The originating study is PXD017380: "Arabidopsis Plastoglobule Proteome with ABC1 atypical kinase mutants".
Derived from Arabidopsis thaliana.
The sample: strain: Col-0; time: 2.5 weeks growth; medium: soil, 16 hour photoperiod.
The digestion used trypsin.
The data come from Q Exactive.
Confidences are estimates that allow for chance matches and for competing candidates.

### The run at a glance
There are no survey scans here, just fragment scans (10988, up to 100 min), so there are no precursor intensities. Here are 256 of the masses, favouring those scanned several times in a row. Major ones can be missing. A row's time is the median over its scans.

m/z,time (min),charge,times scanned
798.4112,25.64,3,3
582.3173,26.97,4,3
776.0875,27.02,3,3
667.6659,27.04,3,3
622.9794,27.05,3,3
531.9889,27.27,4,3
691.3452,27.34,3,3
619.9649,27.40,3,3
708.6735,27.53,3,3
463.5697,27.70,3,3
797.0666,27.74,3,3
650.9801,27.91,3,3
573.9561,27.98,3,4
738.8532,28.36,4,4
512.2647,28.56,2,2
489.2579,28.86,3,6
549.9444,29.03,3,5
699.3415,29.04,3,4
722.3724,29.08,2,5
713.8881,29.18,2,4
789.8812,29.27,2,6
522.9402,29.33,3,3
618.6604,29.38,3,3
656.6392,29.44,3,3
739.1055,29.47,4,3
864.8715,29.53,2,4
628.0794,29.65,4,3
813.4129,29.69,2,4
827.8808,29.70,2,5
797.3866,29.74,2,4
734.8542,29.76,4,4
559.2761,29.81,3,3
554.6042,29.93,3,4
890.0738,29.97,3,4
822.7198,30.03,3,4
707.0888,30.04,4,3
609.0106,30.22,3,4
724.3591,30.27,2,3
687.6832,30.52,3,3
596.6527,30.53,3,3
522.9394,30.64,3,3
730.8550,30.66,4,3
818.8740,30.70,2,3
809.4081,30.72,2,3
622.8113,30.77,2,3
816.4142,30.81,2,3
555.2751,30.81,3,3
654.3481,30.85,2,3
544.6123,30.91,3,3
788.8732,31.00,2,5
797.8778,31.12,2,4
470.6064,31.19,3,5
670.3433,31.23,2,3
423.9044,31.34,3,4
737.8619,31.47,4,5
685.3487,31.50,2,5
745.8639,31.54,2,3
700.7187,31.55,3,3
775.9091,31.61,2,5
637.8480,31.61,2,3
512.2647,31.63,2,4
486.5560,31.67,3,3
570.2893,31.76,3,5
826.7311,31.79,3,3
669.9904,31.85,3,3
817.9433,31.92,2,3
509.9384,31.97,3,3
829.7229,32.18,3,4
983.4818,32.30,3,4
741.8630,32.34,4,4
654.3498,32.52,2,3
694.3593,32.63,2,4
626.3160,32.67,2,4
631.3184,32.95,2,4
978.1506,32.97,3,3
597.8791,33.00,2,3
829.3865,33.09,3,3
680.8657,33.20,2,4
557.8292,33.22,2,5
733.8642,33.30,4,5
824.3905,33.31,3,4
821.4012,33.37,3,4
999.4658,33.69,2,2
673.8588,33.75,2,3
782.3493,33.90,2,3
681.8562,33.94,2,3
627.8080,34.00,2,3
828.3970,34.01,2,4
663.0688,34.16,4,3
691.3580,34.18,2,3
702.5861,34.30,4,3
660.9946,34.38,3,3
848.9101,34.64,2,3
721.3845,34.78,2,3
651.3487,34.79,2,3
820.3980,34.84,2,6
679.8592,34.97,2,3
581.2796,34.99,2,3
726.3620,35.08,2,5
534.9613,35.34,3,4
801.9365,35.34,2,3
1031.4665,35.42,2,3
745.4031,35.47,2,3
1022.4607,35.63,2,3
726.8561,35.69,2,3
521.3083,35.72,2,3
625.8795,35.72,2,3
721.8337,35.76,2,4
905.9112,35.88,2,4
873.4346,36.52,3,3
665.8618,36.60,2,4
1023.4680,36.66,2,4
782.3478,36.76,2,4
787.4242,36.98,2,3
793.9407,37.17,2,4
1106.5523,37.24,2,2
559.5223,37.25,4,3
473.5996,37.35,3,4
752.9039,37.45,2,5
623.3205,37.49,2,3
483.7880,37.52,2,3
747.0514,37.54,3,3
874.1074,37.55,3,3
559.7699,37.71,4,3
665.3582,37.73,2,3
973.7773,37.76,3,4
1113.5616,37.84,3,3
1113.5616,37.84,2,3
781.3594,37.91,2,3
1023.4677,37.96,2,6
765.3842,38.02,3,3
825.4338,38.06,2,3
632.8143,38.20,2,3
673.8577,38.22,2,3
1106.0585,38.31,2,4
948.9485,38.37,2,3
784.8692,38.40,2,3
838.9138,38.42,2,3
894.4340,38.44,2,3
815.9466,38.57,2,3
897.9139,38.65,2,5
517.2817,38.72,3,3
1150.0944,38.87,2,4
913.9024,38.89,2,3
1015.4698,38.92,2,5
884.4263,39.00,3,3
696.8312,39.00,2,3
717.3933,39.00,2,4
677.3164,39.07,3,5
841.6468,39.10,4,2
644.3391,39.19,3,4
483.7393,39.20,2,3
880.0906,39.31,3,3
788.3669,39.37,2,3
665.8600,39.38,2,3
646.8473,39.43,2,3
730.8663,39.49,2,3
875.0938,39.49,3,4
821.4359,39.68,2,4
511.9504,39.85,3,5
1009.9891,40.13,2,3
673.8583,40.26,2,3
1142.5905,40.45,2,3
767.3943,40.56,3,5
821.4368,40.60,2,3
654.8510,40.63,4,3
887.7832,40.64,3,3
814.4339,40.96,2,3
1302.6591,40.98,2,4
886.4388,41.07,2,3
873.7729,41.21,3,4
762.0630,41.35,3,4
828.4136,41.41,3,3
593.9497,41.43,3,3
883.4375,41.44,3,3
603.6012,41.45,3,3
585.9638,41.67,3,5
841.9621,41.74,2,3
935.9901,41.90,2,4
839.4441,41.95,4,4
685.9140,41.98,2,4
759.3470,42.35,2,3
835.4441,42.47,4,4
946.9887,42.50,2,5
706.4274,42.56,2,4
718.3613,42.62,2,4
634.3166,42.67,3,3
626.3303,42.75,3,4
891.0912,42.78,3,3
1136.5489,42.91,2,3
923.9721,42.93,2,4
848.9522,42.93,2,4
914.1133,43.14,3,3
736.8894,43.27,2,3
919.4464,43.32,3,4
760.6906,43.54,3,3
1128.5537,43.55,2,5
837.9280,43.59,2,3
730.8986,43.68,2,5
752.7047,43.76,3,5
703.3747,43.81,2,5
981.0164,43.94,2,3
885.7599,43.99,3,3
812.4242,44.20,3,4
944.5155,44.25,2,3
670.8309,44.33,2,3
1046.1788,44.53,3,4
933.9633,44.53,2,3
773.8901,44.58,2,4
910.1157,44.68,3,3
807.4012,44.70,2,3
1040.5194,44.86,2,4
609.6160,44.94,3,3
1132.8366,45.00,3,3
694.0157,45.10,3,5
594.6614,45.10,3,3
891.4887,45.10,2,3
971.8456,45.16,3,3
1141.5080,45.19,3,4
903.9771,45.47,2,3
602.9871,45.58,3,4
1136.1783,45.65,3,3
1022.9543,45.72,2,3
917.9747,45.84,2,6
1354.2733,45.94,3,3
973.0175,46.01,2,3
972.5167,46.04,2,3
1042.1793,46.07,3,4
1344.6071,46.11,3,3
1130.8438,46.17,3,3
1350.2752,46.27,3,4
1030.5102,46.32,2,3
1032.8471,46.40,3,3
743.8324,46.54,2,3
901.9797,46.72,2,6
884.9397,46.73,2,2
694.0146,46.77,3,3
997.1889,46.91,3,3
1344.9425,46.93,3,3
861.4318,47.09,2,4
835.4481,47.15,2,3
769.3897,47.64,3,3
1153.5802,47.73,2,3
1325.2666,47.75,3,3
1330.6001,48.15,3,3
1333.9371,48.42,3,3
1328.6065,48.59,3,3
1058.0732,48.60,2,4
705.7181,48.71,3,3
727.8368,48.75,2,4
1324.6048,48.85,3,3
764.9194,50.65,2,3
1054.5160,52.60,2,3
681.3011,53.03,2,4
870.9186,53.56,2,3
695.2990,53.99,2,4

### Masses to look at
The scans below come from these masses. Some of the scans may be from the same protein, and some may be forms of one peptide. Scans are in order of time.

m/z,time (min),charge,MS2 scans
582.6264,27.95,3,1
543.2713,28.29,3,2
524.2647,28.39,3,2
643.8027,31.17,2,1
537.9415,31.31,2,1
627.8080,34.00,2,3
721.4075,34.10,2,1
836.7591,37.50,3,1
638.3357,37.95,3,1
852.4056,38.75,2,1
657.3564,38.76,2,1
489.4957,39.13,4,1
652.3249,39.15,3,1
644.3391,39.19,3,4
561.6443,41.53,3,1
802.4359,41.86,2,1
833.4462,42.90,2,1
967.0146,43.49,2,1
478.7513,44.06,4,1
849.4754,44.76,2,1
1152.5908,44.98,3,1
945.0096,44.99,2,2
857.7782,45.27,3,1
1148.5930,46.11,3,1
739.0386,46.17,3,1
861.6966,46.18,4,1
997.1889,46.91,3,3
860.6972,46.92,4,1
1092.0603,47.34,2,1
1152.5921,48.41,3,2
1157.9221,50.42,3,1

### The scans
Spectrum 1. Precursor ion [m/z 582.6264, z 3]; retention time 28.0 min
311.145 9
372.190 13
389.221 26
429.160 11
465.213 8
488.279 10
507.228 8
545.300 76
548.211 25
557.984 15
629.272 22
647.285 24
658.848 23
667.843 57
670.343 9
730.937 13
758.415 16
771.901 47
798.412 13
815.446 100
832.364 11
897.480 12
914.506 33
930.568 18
Best match: NC[Propionamide]SATVGQVGNVGVNQK 70%
Fragment ions: y3 389.221; y4 488.279; y5 545.300; y7 758.415; y8 815.446; y9 914.506; b5 548.211; b6 647.285; b8 832.364; y3-NH3 372.190; y8-NH3 798.412; y9-NH3 897.480; b4-H2O 429.160; b6-H2O 629.272

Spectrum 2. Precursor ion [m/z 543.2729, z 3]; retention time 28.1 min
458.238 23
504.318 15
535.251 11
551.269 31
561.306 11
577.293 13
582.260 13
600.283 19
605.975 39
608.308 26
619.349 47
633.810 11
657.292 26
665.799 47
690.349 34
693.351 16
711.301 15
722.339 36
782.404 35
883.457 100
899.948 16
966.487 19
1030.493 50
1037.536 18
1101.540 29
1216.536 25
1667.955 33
Best match: LALNDAM[Oxidation]TYDK[Carbamidomethyl]ATK 65%; alternatively LALNDAM[Oxidation]TYDKATK[Carbamidomethyl] 5%
The doubt is over which residue is modified.
Fragment ions, taking the likeliest candidate: y4 504.318; y5 619.349; y6 782.404; y7 883.457; y8 1030.493; y9 1101.540; y9^2+ 551.269; y10 1216.536; y11^2+ 665.799; y12^2+ 722.339; y9-CH4SO 1037.536; y11-CH4SO^2+ 633.810; y11-NH3^2+ 657.292; y12-CH4SO^2+ 690.349; int YDK[Carbamidomethyl]A 535.251

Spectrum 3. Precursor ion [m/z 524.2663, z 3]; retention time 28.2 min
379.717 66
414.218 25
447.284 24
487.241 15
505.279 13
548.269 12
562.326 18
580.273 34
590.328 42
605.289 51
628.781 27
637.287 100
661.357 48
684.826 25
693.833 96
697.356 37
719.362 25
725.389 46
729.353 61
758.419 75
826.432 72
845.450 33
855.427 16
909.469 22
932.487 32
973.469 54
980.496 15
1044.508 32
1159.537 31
Best match: LALNDAM[Oxidation]TYDKATK 99%
Fragment ions: y5 562.326; y6 725.389; y7 826.432; y8 973.469; y8^2+ 487.241; y9 1044.508; y10 1159.537; y10^2+ 580.273; y11^2+ 637.287; y12^2+ 693.833; y13^2+ 729.353; y8-CH4SO 909.469; y10-CH4SO^2+ 548.269; y11-CH4SO^2+ 605.289; y11-NH3^2+ 628.781; y12-H2O^2+ 684.826; y13-CH4SO^2+ 697.356

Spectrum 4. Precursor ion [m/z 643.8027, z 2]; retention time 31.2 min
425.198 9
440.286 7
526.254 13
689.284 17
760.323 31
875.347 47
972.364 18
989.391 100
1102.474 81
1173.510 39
Relative to scan 3, the neutral mass is about 284.19 Da lighter. Moved by the same mass: that scan's y8 to 689.284 (y5 here), y9 to 760.323 (y6 here), y10 to 875.347 (y7 here).
Best match: LALNDAM[Dioxidation]TYDK 90%
Fragment ions: y4 526.254; y5 689.284; y6 760.323; y7 875.347; y8 989.391; y9 1102.474; y10 1173.510; y8-NH3 972.364

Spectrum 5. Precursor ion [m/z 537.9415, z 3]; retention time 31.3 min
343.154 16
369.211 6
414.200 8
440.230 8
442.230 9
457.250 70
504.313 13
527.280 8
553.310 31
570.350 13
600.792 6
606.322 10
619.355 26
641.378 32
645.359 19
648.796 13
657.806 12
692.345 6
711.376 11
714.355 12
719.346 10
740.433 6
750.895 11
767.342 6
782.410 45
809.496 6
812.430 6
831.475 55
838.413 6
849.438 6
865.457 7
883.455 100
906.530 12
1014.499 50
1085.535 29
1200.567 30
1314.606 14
Compared with scan 3, this peptide measures about 41.03 Da heavier. Moved by the same mass, divided by the ion's charge: that scan's y8 to 1014.499, y9 to 1085.535, y10 to 1200.567, y10^2+ to 600.792, y11^2+ to 657.806.
Best match: LALNDAMTYDK[Carbamidomethyl]ATK 65%; alternatively LALNDAMTYDKATK[Carbamidomethyl] 5%
The doubt is over which residue is modified.
Fragment ions, taking the likeliest candidate: y4 504.313; y5 619.355; y6 782.410; y7 883.455; y7^2+ 442.230; y8 1014.499; y9 1085.535; y10 1200.567; y10^2+ 600.792; y11 1314.606; y11^2+ 657.806; y12^2+ 714.355; b5 527.280; y7-H2O 865.457; y11-H2O^2+ 648.796; int ALND 414.200

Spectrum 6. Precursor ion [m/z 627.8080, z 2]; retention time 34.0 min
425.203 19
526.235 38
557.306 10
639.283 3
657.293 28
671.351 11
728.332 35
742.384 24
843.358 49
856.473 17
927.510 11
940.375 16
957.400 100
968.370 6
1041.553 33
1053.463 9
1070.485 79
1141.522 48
Relative to scan 4, the neutral mass is about 31.99 Da lighter. Moved by the same mass: scan 4's y5 to 657.293, y6 to 728.332, y7 to 843.358, y8 to 957.400, y9 to 1070.485.
Best match: LALNDAMTYDK 99%
Fragment ions: y3 425.203; y5 657.293; y6 728.332; y7 843.358; y8 957.400; y9 1070.485; y10 1141.522; y5-H2O 639.283; y8-NH3 940.375; y9-NH3 1053.463

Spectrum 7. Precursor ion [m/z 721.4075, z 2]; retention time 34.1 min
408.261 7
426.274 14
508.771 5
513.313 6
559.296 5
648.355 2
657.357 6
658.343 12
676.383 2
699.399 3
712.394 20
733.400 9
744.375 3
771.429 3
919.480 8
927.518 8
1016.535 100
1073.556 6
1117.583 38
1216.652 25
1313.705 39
Best match: KPVTPWGYPALGR 90%
Fragment ions: y5 513.313; y6 676.383; y7 733.400; y8 919.480; y9 1016.535; y9^2+ 508.771; y10 1117.583; y10^2+ 559.296; y11 1216.652; y12 1313.705; y12^2+ 657.357; b4 426.274; y12-H2O^2+ 648.355; b4-H2O 408.261; parent-H2O^2+ 712.394

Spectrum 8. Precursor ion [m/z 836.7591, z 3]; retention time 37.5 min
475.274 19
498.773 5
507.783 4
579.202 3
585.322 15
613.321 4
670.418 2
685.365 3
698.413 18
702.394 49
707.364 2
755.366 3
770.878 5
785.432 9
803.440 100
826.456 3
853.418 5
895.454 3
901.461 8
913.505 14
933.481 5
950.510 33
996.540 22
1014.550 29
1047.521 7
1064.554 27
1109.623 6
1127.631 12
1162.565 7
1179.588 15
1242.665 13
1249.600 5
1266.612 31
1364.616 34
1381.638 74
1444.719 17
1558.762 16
Best match: IKVDEISQTIDSDNFTVQNSVR 99%
Fragment ions: y6 702.394; y7 803.440; y8 950.510; y9 1064.554; y10 1179.588; y11 1266.612; y12 1381.638; b5 585.322; b6 698.413; b7 785.432; b8 913.505; b9 1014.550; b9^2+ 507.783; b10 1127.631; b11 1242.665; b13 1444.719; b14 1558.762; b15^2+ 853.418; y6-NH3 685.365; y8-NH3 933.481; y9-NH3 1047.521; y10-NH3 1162.565; y11-NH3 1249.600; y12-NH3 1364.616; b9-H2O 996.540; b9-H2O^2+ 498.773; b10-H2O 1109.623; b11-NH3^2+ 613.321; b14-H2O^2+ 770.878; a6 670.418

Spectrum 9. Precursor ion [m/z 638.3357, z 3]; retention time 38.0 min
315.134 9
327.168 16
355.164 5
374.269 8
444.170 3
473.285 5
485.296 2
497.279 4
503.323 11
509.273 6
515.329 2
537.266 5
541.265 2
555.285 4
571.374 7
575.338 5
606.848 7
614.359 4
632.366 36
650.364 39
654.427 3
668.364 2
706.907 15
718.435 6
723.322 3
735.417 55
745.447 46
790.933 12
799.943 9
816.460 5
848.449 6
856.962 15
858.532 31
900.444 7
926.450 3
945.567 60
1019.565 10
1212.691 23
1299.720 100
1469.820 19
Best match: AENEGLSD[Dehydrated]GLSLIEEVKK 85%
Fragment ions: y4 503.323; y5 632.366; y6 745.447; y7 858.532; y8 945.567; y8^2+ 473.285; y11 1212.691; y11^2+ 606.848; y12 1299.720; y12^2+ 650.364; y13^2+ 706.907; y14 1469.820; y14^2+ 735.417; y15^2+ 799.943; y16^2+ 856.962; b3 315.134; b4 444.170; y5-H2O 614.359; y15-H2O^2+ 790.933; y16-NH3^2+ 848.449; int GLSD[Dehydrated] 355.164

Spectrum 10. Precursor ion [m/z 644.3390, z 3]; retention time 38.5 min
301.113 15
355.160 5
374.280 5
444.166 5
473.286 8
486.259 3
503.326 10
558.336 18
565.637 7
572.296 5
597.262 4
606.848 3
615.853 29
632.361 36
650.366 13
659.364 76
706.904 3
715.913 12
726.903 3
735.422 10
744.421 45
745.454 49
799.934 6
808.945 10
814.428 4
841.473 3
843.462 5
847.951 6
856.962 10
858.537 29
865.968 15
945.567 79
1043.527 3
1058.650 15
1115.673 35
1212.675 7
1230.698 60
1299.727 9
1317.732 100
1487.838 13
Against scan 9, the neutral mass is about 18.01 Da heavier. Recurring here: that scan's y4, y5, y6, y7, y8 and y8^2+. Shifted by that mass, divided by the ion's charge: that scan's y11 to 1230.698, y11^2+ to 615.853, y12 to 1317.732, y12^2+ to 659.364, y13^2+ to 715.913.
Best match: AENEGLSDGLSLIEEVKK 99%
Fragment ions: y3 374.280; y4 503.326; y5 632.361; y6 745.454; y7 858.537; y8 945.567; y8^2+ 473.286; y9 1058.650; y10 1115.673; y10^2+ 558.336; y11 1230.698; y11^2+ 615.853; y12 1317.732; y12^2+ 659.364; y13^2+ 715.913; y14 1487.838; y14^2+ 744.421; y15^2+ 808.945; y16^2+ 865.968; y11-H2O 1212.675; y11-H2O^2+ 606.848; y12-H2O 1299.727; y12-H2O^2+ 650.366; y13-H2O^2+ 706.904; y14-H2O^2+ 735.422; y15-H2O^2+ 799.934; y16-H2O^2+ 856.962; b6-NH3 597.262; int EEVK 486.259

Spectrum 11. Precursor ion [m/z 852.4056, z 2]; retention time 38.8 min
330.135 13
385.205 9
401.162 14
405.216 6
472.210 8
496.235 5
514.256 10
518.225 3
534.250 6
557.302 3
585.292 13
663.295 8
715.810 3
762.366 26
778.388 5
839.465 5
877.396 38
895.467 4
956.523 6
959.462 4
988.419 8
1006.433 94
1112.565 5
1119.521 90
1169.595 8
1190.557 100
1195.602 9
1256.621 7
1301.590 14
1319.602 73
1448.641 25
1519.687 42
Best match: LAAEEAIEDVEETER 99%
Fragment ions: y3 405.216; y4 534.250; y5 663.295; y6 762.366; y7 877.396; y8 1006.433; y9 1119.521; y10 1190.557; y11 1319.602; y12 1448.641; y13 1519.687; b4 385.205; b5 514.256; b6 585.292; y8-H2O 988.419; y11-H2O 1301.590; y12-H2O^2+ 715.810; b5-H2O 496.235

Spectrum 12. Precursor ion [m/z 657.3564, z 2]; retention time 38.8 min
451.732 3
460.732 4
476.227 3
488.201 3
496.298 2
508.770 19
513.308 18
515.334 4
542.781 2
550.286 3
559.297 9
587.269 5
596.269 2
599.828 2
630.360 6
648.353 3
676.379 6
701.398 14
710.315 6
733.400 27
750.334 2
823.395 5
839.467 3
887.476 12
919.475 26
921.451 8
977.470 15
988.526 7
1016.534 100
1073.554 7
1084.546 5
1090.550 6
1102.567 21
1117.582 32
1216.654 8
Relative to scan 7, the neutral mass is about 128.10 Da lighter. Shared peaks include scan 7's y6, y7, y8, y9, y9^2+, y10, y10^2+ and y11.
Best match: PVTPWGYPALGR 99%
Fragment ions: y6 676.379; y7 733.400; y8 919.475; y9 1016.534; y9^2+ 508.770; y10 1117.582; y10^2+ 559.297; y11 1216.654; y8-NH3^2+ 451.732; y10-H2O^2+ 550.286; y11-H2O^2+ 599.828; parent-H2O^2+ 648.353

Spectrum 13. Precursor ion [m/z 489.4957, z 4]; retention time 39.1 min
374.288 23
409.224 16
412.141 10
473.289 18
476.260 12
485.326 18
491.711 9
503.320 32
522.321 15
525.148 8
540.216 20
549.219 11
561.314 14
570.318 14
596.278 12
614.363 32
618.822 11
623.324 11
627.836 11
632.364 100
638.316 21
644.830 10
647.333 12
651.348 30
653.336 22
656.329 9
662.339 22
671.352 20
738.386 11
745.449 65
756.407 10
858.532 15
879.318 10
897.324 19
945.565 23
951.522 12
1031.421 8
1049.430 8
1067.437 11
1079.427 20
Compared with scan 10, this peptide measures about 23.96 Da heavier. Recurring here: that scan's y4, y5, y6, y7, y8 and y8^2+. Shifted by that mass, divided by the ion's charge: scan 10's y11^2+ to 627.836, y12^2+ to 671.352, y14^2+ to 756.407.
Best match: AENEGLSDGLSLIEEVKK plus an aluminium ion in place of three protons (+23.958 Da), site not determined 90%
Fragment ions: y4 503.320; y5 632.364; y6 745.449; y7 858.532; y8 945.565; y8^2+ 473.289; y11^2+ 627.836; y12^2+ 671.352; y14^2+ 756.407; b9 897.324; y5-H2O 614.363; y11-H2O^2+ 618.822; y12-H2O^2+ 662.339; b6-H2O 596.278; b9-H2O 879.318; b11-H2O 1079.427

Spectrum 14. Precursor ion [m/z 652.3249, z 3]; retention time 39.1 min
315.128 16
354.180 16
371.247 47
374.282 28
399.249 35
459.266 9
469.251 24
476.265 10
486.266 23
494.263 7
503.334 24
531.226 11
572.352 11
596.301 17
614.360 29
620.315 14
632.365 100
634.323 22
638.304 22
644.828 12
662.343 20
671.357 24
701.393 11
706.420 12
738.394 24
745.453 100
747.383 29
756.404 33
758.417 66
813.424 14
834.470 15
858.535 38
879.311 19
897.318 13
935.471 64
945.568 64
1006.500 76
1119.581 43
Same neutral mass as scan 13, at another charge and at about the same time. Recurring here: scan 13's b9, y5, y6, y7, y8, y12^2+ and y14^2+.
Best match: AENEGLSDGLSLIEEVKK and an aluminium ion in place of three protons (+23.958 Da), position not fixed by the fragments 90%
Fragment ions: y3 374.282; y5 632.365; y6 745.453; y7 858.535; y8 945.568; y12^2+ 671.357; y14^2+ 756.404; b3 315.128; b9 897.318; y5-H2O 614.360; y12-H2O^2+ 662.343; y14-H2O^2+ 747.383; b9-H2O 879.311

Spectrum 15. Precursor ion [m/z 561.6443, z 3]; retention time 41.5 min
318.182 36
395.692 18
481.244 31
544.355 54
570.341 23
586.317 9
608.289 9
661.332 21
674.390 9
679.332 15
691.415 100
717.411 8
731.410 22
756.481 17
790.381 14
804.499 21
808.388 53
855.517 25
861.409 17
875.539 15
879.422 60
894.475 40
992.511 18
Best match: NPTPAPTEALFLLNGK 85%; alternatively PNTPAPTEALFLLNGK 5%
These differ by one swap of neighbours.
Fragment ions, taking the likeliest candidate: y3 318.182; y5 544.355; y6 691.415; y7 804.499; y8 875.539; b5 481.244; b7 679.332; b8 808.388; b9 879.422; b10 992.511; y6-NH3 674.390; b7-H2O 661.332; b8-H2O 790.381; b9-H2O 861.409

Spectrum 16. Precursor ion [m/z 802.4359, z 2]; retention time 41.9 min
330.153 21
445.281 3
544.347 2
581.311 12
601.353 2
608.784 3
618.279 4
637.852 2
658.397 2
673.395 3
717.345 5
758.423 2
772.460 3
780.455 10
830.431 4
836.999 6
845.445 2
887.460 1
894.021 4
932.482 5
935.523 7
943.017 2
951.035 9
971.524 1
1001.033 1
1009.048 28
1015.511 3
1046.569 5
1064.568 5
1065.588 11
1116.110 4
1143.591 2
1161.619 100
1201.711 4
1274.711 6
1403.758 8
Best match: SIEIPEYVEVLGQK 99%
Fragment ions: y4 445.281; y5 544.347; y6 673.395; y7 772.460; y8 935.523; y9 1064.568; y10 1161.619; y10^2+ 581.311; y11 1274.711; y11^2+ 637.852; y12 1403.758; y9-H2O 1046.569; y10-H2O 1143.591; int PEYVE 618.279; int PEYVEV 717.345

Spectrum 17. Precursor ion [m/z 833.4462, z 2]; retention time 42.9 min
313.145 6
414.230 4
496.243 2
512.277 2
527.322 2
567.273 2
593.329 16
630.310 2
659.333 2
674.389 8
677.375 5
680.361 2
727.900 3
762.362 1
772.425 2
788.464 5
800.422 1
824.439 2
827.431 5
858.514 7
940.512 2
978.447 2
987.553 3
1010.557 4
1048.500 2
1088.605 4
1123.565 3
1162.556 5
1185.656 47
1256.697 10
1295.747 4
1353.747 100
Compared with scan 15, the neutral mass is about 17.03 Da lighter. Shifted by that mass: that scan's y5 to 527.322, y6 to 674.389, y8 to 858.514.
Best match: NPTPAPTEALFLLN[Ammonia-loss]GK 70%
Fragment ions: y4 414.230; y5 527.322; y6 674.389; y8 858.514; y9 987.553; y10 1088.605; y11 1185.656; y11^2+ 593.329; y12 1256.697; y13 1353.747; y13^2+ 677.375; y14^2+ 727.900; b3 313.145; parent-H2O^2+ 824.439; int PAPTE 496.243; int PTEAL 512.277

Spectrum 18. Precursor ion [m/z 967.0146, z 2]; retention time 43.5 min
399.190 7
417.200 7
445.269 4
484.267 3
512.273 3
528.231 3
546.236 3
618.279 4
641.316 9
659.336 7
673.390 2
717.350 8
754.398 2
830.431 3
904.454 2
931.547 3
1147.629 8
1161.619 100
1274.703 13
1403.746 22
Relative to scan 16, this peptide measures about 329.16 Da heavier. Recurring here: that scan's y6, y10, y11 and y12.
Best match: LTDSIEIPEYVEVLGQK 90%
Fragment ions: y6 673.390; y10 1161.619; y11 1274.703; y12 1403.746; b4 417.200; b4-H2O 399.190; b5-H2O 512.273; b6-H2O 641.316; b7-H2O 754.398; int PEYVE 618.279; int PEYVEV 717.350

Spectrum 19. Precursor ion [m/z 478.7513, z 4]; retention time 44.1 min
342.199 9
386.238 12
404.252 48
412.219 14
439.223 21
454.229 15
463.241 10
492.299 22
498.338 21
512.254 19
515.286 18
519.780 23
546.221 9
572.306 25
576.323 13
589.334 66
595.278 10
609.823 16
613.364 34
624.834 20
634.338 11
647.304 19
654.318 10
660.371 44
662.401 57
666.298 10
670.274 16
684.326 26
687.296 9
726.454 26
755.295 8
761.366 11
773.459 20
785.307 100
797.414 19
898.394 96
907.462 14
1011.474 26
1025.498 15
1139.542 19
Best match: GGPISYADIIQLAGQSAVK with an aluminium ion in place of three protons (+23.958 Da) (unlocalised) 40%
Fragment ions: y4 404.252; y6 589.334; y7 660.371; y8 773.459; b5 412.219; b8 785.307; b9 898.394; b10 1011.474; b11 1139.542; y4-H2O 386.238; y5-NH3 515.286; y6-NH3 572.306; y12-H2O^2+ 624.834

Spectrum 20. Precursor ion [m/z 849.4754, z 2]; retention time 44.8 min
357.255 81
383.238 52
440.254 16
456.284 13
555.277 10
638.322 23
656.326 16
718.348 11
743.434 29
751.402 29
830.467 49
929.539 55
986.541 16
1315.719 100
Best match: [Formyl]-GAIIGDTIVSGTEVPIK 90%
Fragment ions: y3 357.255; y7 743.434; y8 830.467; y9 929.539; y13 1315.719; b4 383.238; b5 440.254; b6 555.277; b7 656.326; b7-H2O 638.322; b8-H2O 751.402

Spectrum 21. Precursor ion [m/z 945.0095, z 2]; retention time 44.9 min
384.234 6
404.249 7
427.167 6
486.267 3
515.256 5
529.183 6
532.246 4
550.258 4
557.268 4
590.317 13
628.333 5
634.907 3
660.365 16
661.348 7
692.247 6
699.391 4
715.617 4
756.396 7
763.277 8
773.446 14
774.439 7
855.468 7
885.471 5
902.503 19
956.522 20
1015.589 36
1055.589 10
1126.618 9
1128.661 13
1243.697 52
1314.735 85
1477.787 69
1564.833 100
Best match: GGPISYADIIQLAGQ[Deamidated]SAVK 95%
Fragment ions: y4 404.249; y6 590.317; y7 661.348; y8 774.439; y9 902.503; y10 1015.589; y11 1128.661; y12 1243.697; y13 1314.735; y14 1477.787; y15 1564.833; y9-NH3 885.471; b6-H2O 557.268

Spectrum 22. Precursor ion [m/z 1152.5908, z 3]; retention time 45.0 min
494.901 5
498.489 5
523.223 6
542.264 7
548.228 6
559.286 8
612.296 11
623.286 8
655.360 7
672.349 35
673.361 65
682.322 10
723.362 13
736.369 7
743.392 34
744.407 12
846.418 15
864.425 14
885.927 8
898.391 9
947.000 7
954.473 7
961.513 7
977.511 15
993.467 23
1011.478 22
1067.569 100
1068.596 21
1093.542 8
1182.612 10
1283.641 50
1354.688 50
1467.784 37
Best match: QLAVM[Oxidation]SAFLGPDQAATEQLLATDPQVAPW[Oxidation]VQK 30%; alternatively QLAVM[Oxidation]SAFLGPDQAATEQLLATDPQVAP[Oxidation]WVQK 10%
The doubt is over which residue is modified.
Fragment ions, taking the likeliest candidate: y5 673.361; y6 744.407; y9 1068.596; b5 559.286; b8 864.425; b9 977.511; y17-H2O^2+ 961.513; b5-NH3 542.264; b8-H2O 846.418; b12-CH4SO 1182.612

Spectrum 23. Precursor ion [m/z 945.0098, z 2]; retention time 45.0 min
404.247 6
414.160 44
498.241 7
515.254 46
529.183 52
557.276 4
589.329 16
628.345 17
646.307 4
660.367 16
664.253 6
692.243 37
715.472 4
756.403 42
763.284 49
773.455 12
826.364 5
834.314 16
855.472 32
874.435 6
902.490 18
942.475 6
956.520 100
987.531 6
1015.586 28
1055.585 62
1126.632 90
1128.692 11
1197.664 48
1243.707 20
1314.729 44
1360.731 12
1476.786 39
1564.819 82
The same precursor as scan 21 and at about the same time. A modification may sit on another residue here, which would move the fragments between the two sites. Recurring here: that scan's y4, y9, y10, y12, y13 and y15.
Best match: GGPISYADIIQ[Deamidated]LAGQSAVK 99%
Fragment ions: y4 404.247; y6 589.329; y7 660.367; y8 773.455; y9 902.490; y10 1015.586; y12 1243.707; y13 1314.729; y15 1564.819; b7 646.307; b9 874.435; b10 987.531; b6-H2O 557.276

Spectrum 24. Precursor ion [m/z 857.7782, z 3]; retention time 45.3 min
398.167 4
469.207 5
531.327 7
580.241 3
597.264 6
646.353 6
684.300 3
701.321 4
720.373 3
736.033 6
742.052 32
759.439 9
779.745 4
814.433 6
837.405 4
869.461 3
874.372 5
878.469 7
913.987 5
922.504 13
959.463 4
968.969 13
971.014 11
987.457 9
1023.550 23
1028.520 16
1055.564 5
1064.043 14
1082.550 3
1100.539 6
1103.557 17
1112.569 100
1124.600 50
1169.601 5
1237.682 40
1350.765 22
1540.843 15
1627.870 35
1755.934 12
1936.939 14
Best match: FSLPADNAQSW[Trp->Kynurenin]LLTTYLDKDIR 90%
Fragment ions: y4 531.327; y5 646.353; y6 759.439; y7 922.504; y8 1023.550; y9 1124.600; y10 1237.682; y11 1350.765; y12 1540.843; y13 1627.870; y13^2+ 814.433; y14 1755.934; y14^2+ 878.469; y15^2+ 913.987; y16^2+ 971.014; y17^2+ 1028.520; y18^2+ 1064.043; y19^2+ 1112.569; y19^3+ 742.052; y20^3+ 779.745; y14-H2O^2+ 869.461; y19-H2O^2+ 1103.557; int PADN 398.167; int PADNA 469.207; int PADNAQ 597.264

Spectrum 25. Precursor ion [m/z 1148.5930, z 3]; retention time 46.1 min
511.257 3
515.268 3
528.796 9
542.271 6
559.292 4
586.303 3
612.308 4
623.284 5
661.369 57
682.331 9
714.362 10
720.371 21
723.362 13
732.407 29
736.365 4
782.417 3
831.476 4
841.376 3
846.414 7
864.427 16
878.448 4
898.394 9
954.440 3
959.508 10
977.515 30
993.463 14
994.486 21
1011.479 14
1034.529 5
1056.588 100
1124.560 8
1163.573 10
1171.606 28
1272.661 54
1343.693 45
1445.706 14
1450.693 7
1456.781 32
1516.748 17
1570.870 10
Best match: QLAVM[Oxidation]SAFLGPDQAATEQLLATDPQVAPW[Trp->Kynurenin]VQK 35%
Fragment ions: y5 661.369; y6 732.407; y7 831.476; y9 1056.588; y9^2+ 528.796; y10 1171.606; y10^2+ 586.303; y11 1272.661; y12 1343.693; y13 1456.781; b5 559.292; b8 864.427; b9 977.515; b10 1034.529; b14 1445.706; b15 1516.748; y13-NH3^2+ 720.371; b5-NH3 542.271; b8-H2O 846.414; b9-H2O 959.508

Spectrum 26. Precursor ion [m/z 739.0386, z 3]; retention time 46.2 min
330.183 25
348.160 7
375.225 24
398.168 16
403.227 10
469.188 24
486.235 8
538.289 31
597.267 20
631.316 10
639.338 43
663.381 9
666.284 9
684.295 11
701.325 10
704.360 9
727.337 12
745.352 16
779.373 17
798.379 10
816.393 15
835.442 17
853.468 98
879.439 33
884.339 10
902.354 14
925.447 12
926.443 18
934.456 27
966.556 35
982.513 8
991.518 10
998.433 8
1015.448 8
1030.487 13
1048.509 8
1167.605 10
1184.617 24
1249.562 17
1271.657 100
Compared with scan 24, the neutral mass is about 356.22 Da lighter. Shifted by that mass, divided by the ion's charge: scan 24's y12 to 1184.617 (y9 here), y13 to 1271.657 (y10 here), y19^2+ to 934.456 (y16^2+ here).
Best match: FSLPADNAQSW[Dioxidation]LLTTYLDK 90%
Fragment ions: y3 375.225; y4 538.289; y5 639.338; y7 853.468; y8 966.556; y9 1184.617; y10 1271.657; y16^2+ 934.456; b6 631.316; b7 745.352; b8 816.393; b11 1249.562; y9-NH3 1167.605; y16-H2O^2+ 925.447; b3-H2O 330.183; b7-H2O 727.337; b8-H2O 798.379; b9-H2O 926.443; int PADN 398.168; int PADNAQ 597.267

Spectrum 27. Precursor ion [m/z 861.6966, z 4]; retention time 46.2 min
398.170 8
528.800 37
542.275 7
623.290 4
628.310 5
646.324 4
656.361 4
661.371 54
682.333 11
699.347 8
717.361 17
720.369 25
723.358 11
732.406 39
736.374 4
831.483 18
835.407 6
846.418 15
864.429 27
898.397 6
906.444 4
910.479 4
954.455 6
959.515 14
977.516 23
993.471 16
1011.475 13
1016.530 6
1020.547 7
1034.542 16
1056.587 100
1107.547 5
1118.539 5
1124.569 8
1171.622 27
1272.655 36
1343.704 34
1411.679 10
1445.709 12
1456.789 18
Best match: QLAVM[Oxidation]SAFLGPDQAATEQLLATDPQVAPW[Trp->Kynurenin]VQK 35%
Fragment ions: y5 661.371; y6 732.406; y7 831.483; y8 959.515; y9 1056.587; y9^2+ 528.800; y10 1171.622; y11 1272.655; y12 1343.704; y13 1456.789; b6 646.324; b7 717.361; b8 864.429; b9 977.516; b10 1034.542; b14 1445.709; y13-NH3^2+ 720.369; b5-NH3 542.275; b6-H2O 628.310; b7-H2O 699.347; b8-H2O 846.418; b10-H2O 1016.530; int GPDQ 398.170

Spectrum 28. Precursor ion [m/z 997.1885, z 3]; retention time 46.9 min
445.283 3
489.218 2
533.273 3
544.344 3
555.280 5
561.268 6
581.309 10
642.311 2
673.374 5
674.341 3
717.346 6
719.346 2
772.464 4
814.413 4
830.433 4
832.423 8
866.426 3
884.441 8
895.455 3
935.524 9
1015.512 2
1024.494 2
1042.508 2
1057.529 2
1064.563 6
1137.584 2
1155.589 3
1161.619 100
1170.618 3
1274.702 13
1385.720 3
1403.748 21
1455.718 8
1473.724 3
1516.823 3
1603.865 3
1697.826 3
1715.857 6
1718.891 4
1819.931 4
Compared with scan 18, the neutral mass is about 1056.53 Da heavier. Shared peaks include scan 18's y10, y11 and y12. Shifted by that mass: that scan's b4 to 1473.724 (b14 here).
Best match: FEQGVIGTPQLTDSIEIPEYVEVLGQK 99%
Fragment ions: y4 445.283; y5 544.344; y7 772.464; y8 935.524; y9 1064.563; y10 1161.619; y10^2+ 581.309; y11 1274.702; y12 1403.748; y13 1516.823; y14 1603.865; y15 1718.891; y16 1819.931; b5 561.268; b8 832.423; b10 1057.529; b11 1170.618; b14 1473.724; b16 1715.857; y12-H2O 1385.720; b8-H2O 814.413; b14-H2O 1455.718; b16-H2O 1697.826; a5 533.273; int PQLTD 555.280; int PQLTDS 642.311; int PEYVEV 717.346

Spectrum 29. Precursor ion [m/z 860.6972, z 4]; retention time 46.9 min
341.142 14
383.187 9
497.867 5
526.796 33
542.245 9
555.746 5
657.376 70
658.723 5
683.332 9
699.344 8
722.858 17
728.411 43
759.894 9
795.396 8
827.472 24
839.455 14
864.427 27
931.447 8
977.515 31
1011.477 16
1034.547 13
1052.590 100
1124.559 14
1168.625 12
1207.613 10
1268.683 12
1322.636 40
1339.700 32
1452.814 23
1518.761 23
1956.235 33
Best match: QLAVM[Oxidation]SAFLGPDQAATEQLLATDPQVAPWVQK 90%
Fragment ions: y5 657.376; y6 728.411; y7 827.472; y9 1052.590; y9^2+ 526.796; y11 1268.683; y12 1339.700; b8 864.427; b9 977.515; b10 1034.547; b7-H2O 699.344

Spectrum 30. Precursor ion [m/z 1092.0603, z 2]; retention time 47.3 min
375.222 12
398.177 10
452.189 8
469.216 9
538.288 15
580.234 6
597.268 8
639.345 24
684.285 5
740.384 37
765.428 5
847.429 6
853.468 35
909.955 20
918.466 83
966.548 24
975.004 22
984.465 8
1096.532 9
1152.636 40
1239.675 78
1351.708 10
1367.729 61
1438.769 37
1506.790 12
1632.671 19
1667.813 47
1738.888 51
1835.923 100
Compared with scan 26, this peptide measures about 31.99 Da lighter. Recurring here: that scan's y3, y4, y5, y7 and y8. Shifted by that mass, divided by the ion's charge: scan 26's y9 to 1152.636, y10 to 1239.675, y16^2+ to 918.466.
Best match: FSLPADNAQSWLLTTYLDK 99%
Fragment ions: y3 375.222; y4 538.288; y5 639.345; y6 740.384; y7 853.468; y8 966.548; y9 1152.636; y10 1239.675; y11 1367.729; y12 1438.769; y14 1667.813; y15 1738.888; y16 1835.923; y16^2+ 918.466; y17^2+ 975.004; y16-NH3^2+ 909.955; int PADNAQ 597.268

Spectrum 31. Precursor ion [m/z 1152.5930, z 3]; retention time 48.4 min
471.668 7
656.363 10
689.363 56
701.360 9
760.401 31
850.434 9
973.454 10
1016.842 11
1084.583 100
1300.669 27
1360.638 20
Best match: QLAVMSAFLGPDQAATEQLLATDPQVAPW[Dioxidation]VQK 35%
Fragment ions: y5 689.363; y6 760.401; y9 1084.583; y11 1300.669; b7 701.360

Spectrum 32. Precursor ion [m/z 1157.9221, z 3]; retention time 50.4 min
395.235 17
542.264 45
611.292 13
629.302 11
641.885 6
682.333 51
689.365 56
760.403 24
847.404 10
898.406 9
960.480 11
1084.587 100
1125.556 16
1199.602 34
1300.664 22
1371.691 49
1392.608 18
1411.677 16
Best match: QLAVM[Oxidation]SAFLGPDQAATEQLLATDPQVAPW[Dioxidation]VQK 35%
Fragment ions: y5 689.365; y6 760.403; y9 1084.587; y10 1199.602; y11 1300.664; y12 1371.691; b4-NH3 395.235; b5-NH3 542.264; b6-NH3 629.302; b8-NH3 847.404; b9-NH3 960.480

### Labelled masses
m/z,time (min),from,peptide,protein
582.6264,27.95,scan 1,NC[Propionamide]SATVGQVGNVGVNQK (uncertain),"rpl2-A, if the peptide is right"
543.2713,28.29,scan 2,LALNDAM[Oxidation]TYDK[Carbamidomethyl]ATK (uncertain),"TL29, if the peptide is right"
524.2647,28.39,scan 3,LALNDAM[Oxidation]TYDKATK,TL29
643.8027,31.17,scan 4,LALNDAM[Dioxidation]TYDK,TL29
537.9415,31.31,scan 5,LALNDAMTYDK[Carbamidomethyl]ATK (uncertain),"TL29, if the peptide is right"
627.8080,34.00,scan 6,LALNDAMTYDK,TL29
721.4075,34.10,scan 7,KPVTPWGYPALGR,rpl2-A
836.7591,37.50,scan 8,IKVDEISQTIDSDNFTVQNSVR,PAP2
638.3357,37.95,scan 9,AENEGLSD[Dehydrated]GLSLIEEVKK,TL29
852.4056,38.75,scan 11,LAAEEAIEDVEETER,PAP2
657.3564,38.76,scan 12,PVTPWGYPALGR,rpl2-A
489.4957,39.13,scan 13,"AENEGLSDGLSLIEEVKK plus an aluminium ion in place of three protons (+23.958 Da), site not determined",TL29
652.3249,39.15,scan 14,AENEGLSDGLSLIEEVKK + an aluminium ion in place of three protons (+23.958 Da) (site open),TL29
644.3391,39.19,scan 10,AENEGLSDGLSLIEEVKK,TL29
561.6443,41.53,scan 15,NPTPAPTEALFLLNGK,PAP2
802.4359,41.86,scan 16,SIEIPEYVEVLGQK,PAP2
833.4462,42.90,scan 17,NPTPAPTEALFLLN[Ammonia-loss]GK (uncertain),"PAP2, if the peptide is right"
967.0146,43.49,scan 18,LTDSIEIPEYVEVLGQK,PAP2
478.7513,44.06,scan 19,"GGPISYADIIQLAGQSAVK and an aluminium ion in place of three protons (+23.958 Da), position not fixed by the fragments (only a guess)","TL29, if the peptide is right"
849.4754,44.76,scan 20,[Formyl]-GAIIGDTIVSGTEVPIK,rpl2-A
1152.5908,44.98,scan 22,QLAVM[Oxidation]SAFLGPDQAATEQLLATDPQVAPW[Oxidation]VQK (only a guess),"TL29, if the peptide is right"
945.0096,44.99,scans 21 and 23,GGPISYADIIQ[Deamidated]LAGQSAVK,TL29
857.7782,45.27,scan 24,FSLPADNAQSW[Trp->Kynurenin]LLTTYLDKDIR,PAP2
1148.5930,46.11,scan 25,QLAVM[Oxidation]SAFLGPDQAATEQLLATDPQVAPW[Trp->Kynurenin]VQK (only a guess),"TL29, if the peptide is right"
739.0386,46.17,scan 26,FSLPADNAQSW[Dioxidation]LLTTYLDK,PAP2
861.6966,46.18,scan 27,QLAVM[Oxidation]SAFLGPDQAATEQLLATDPQVAPW[Trp->Kynurenin]VQK (only a guess),"TL29, if the peptide is right"
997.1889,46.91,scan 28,FEQGVIGTPQLTDSIEIPEYVEVLGQK,PAP2
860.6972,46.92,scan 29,QLAVM[Oxidation]SAFLGPDQAATEQLLATDPQVAPWVQK,TL29
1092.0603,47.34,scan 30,FSLPADNAQSWLLTTYLDK,PAP2
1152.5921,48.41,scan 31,QLAVMSAFLGPDQAATEQLLATDPQVAPW[Dioxidation]VQK (only a guess),"TL29, if the peptide is right"
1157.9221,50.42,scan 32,QLAVM[Oxidation]SAFLGPDQAATEQLLATDPQVAPW[Dioxidation]VQK (only a guess),"TL29, if the peptide is right"

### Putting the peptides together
- Scans 3, 4, 6, 9, 10, 13, 14, 21, 23 and 29: 5 peptides of Thylakoid lumenal 29 kDa protein, chloroplastic (TL29, P82281). These scans cover residues 119-132, 149-166, 174-192 and 268-299 of its 349 residues. Scans 2, 5, 19, 22, 25, 27, 31 and 32 may belong here too.
- Scans 7, 12 and 20: 3 peptides of Large ribosomal subunit protein uL2cz/uL2cy (rpl2-A, P56791). These scans cover residues 107-123 and 243-255 of its 274 residues. Scan 1 may belong here too.
- Scans 8, 11, 15, 16, 18, 24, 26, 28 and 30: 8 peptides of Probable plastid-lipid-associated protein 2, chloroplastic (PAP2, O49629). These scans cover residues 71-85, 122-137, 160-181, 209-235 and 267-288 of its 310 residues. Scan 17 may belong here too.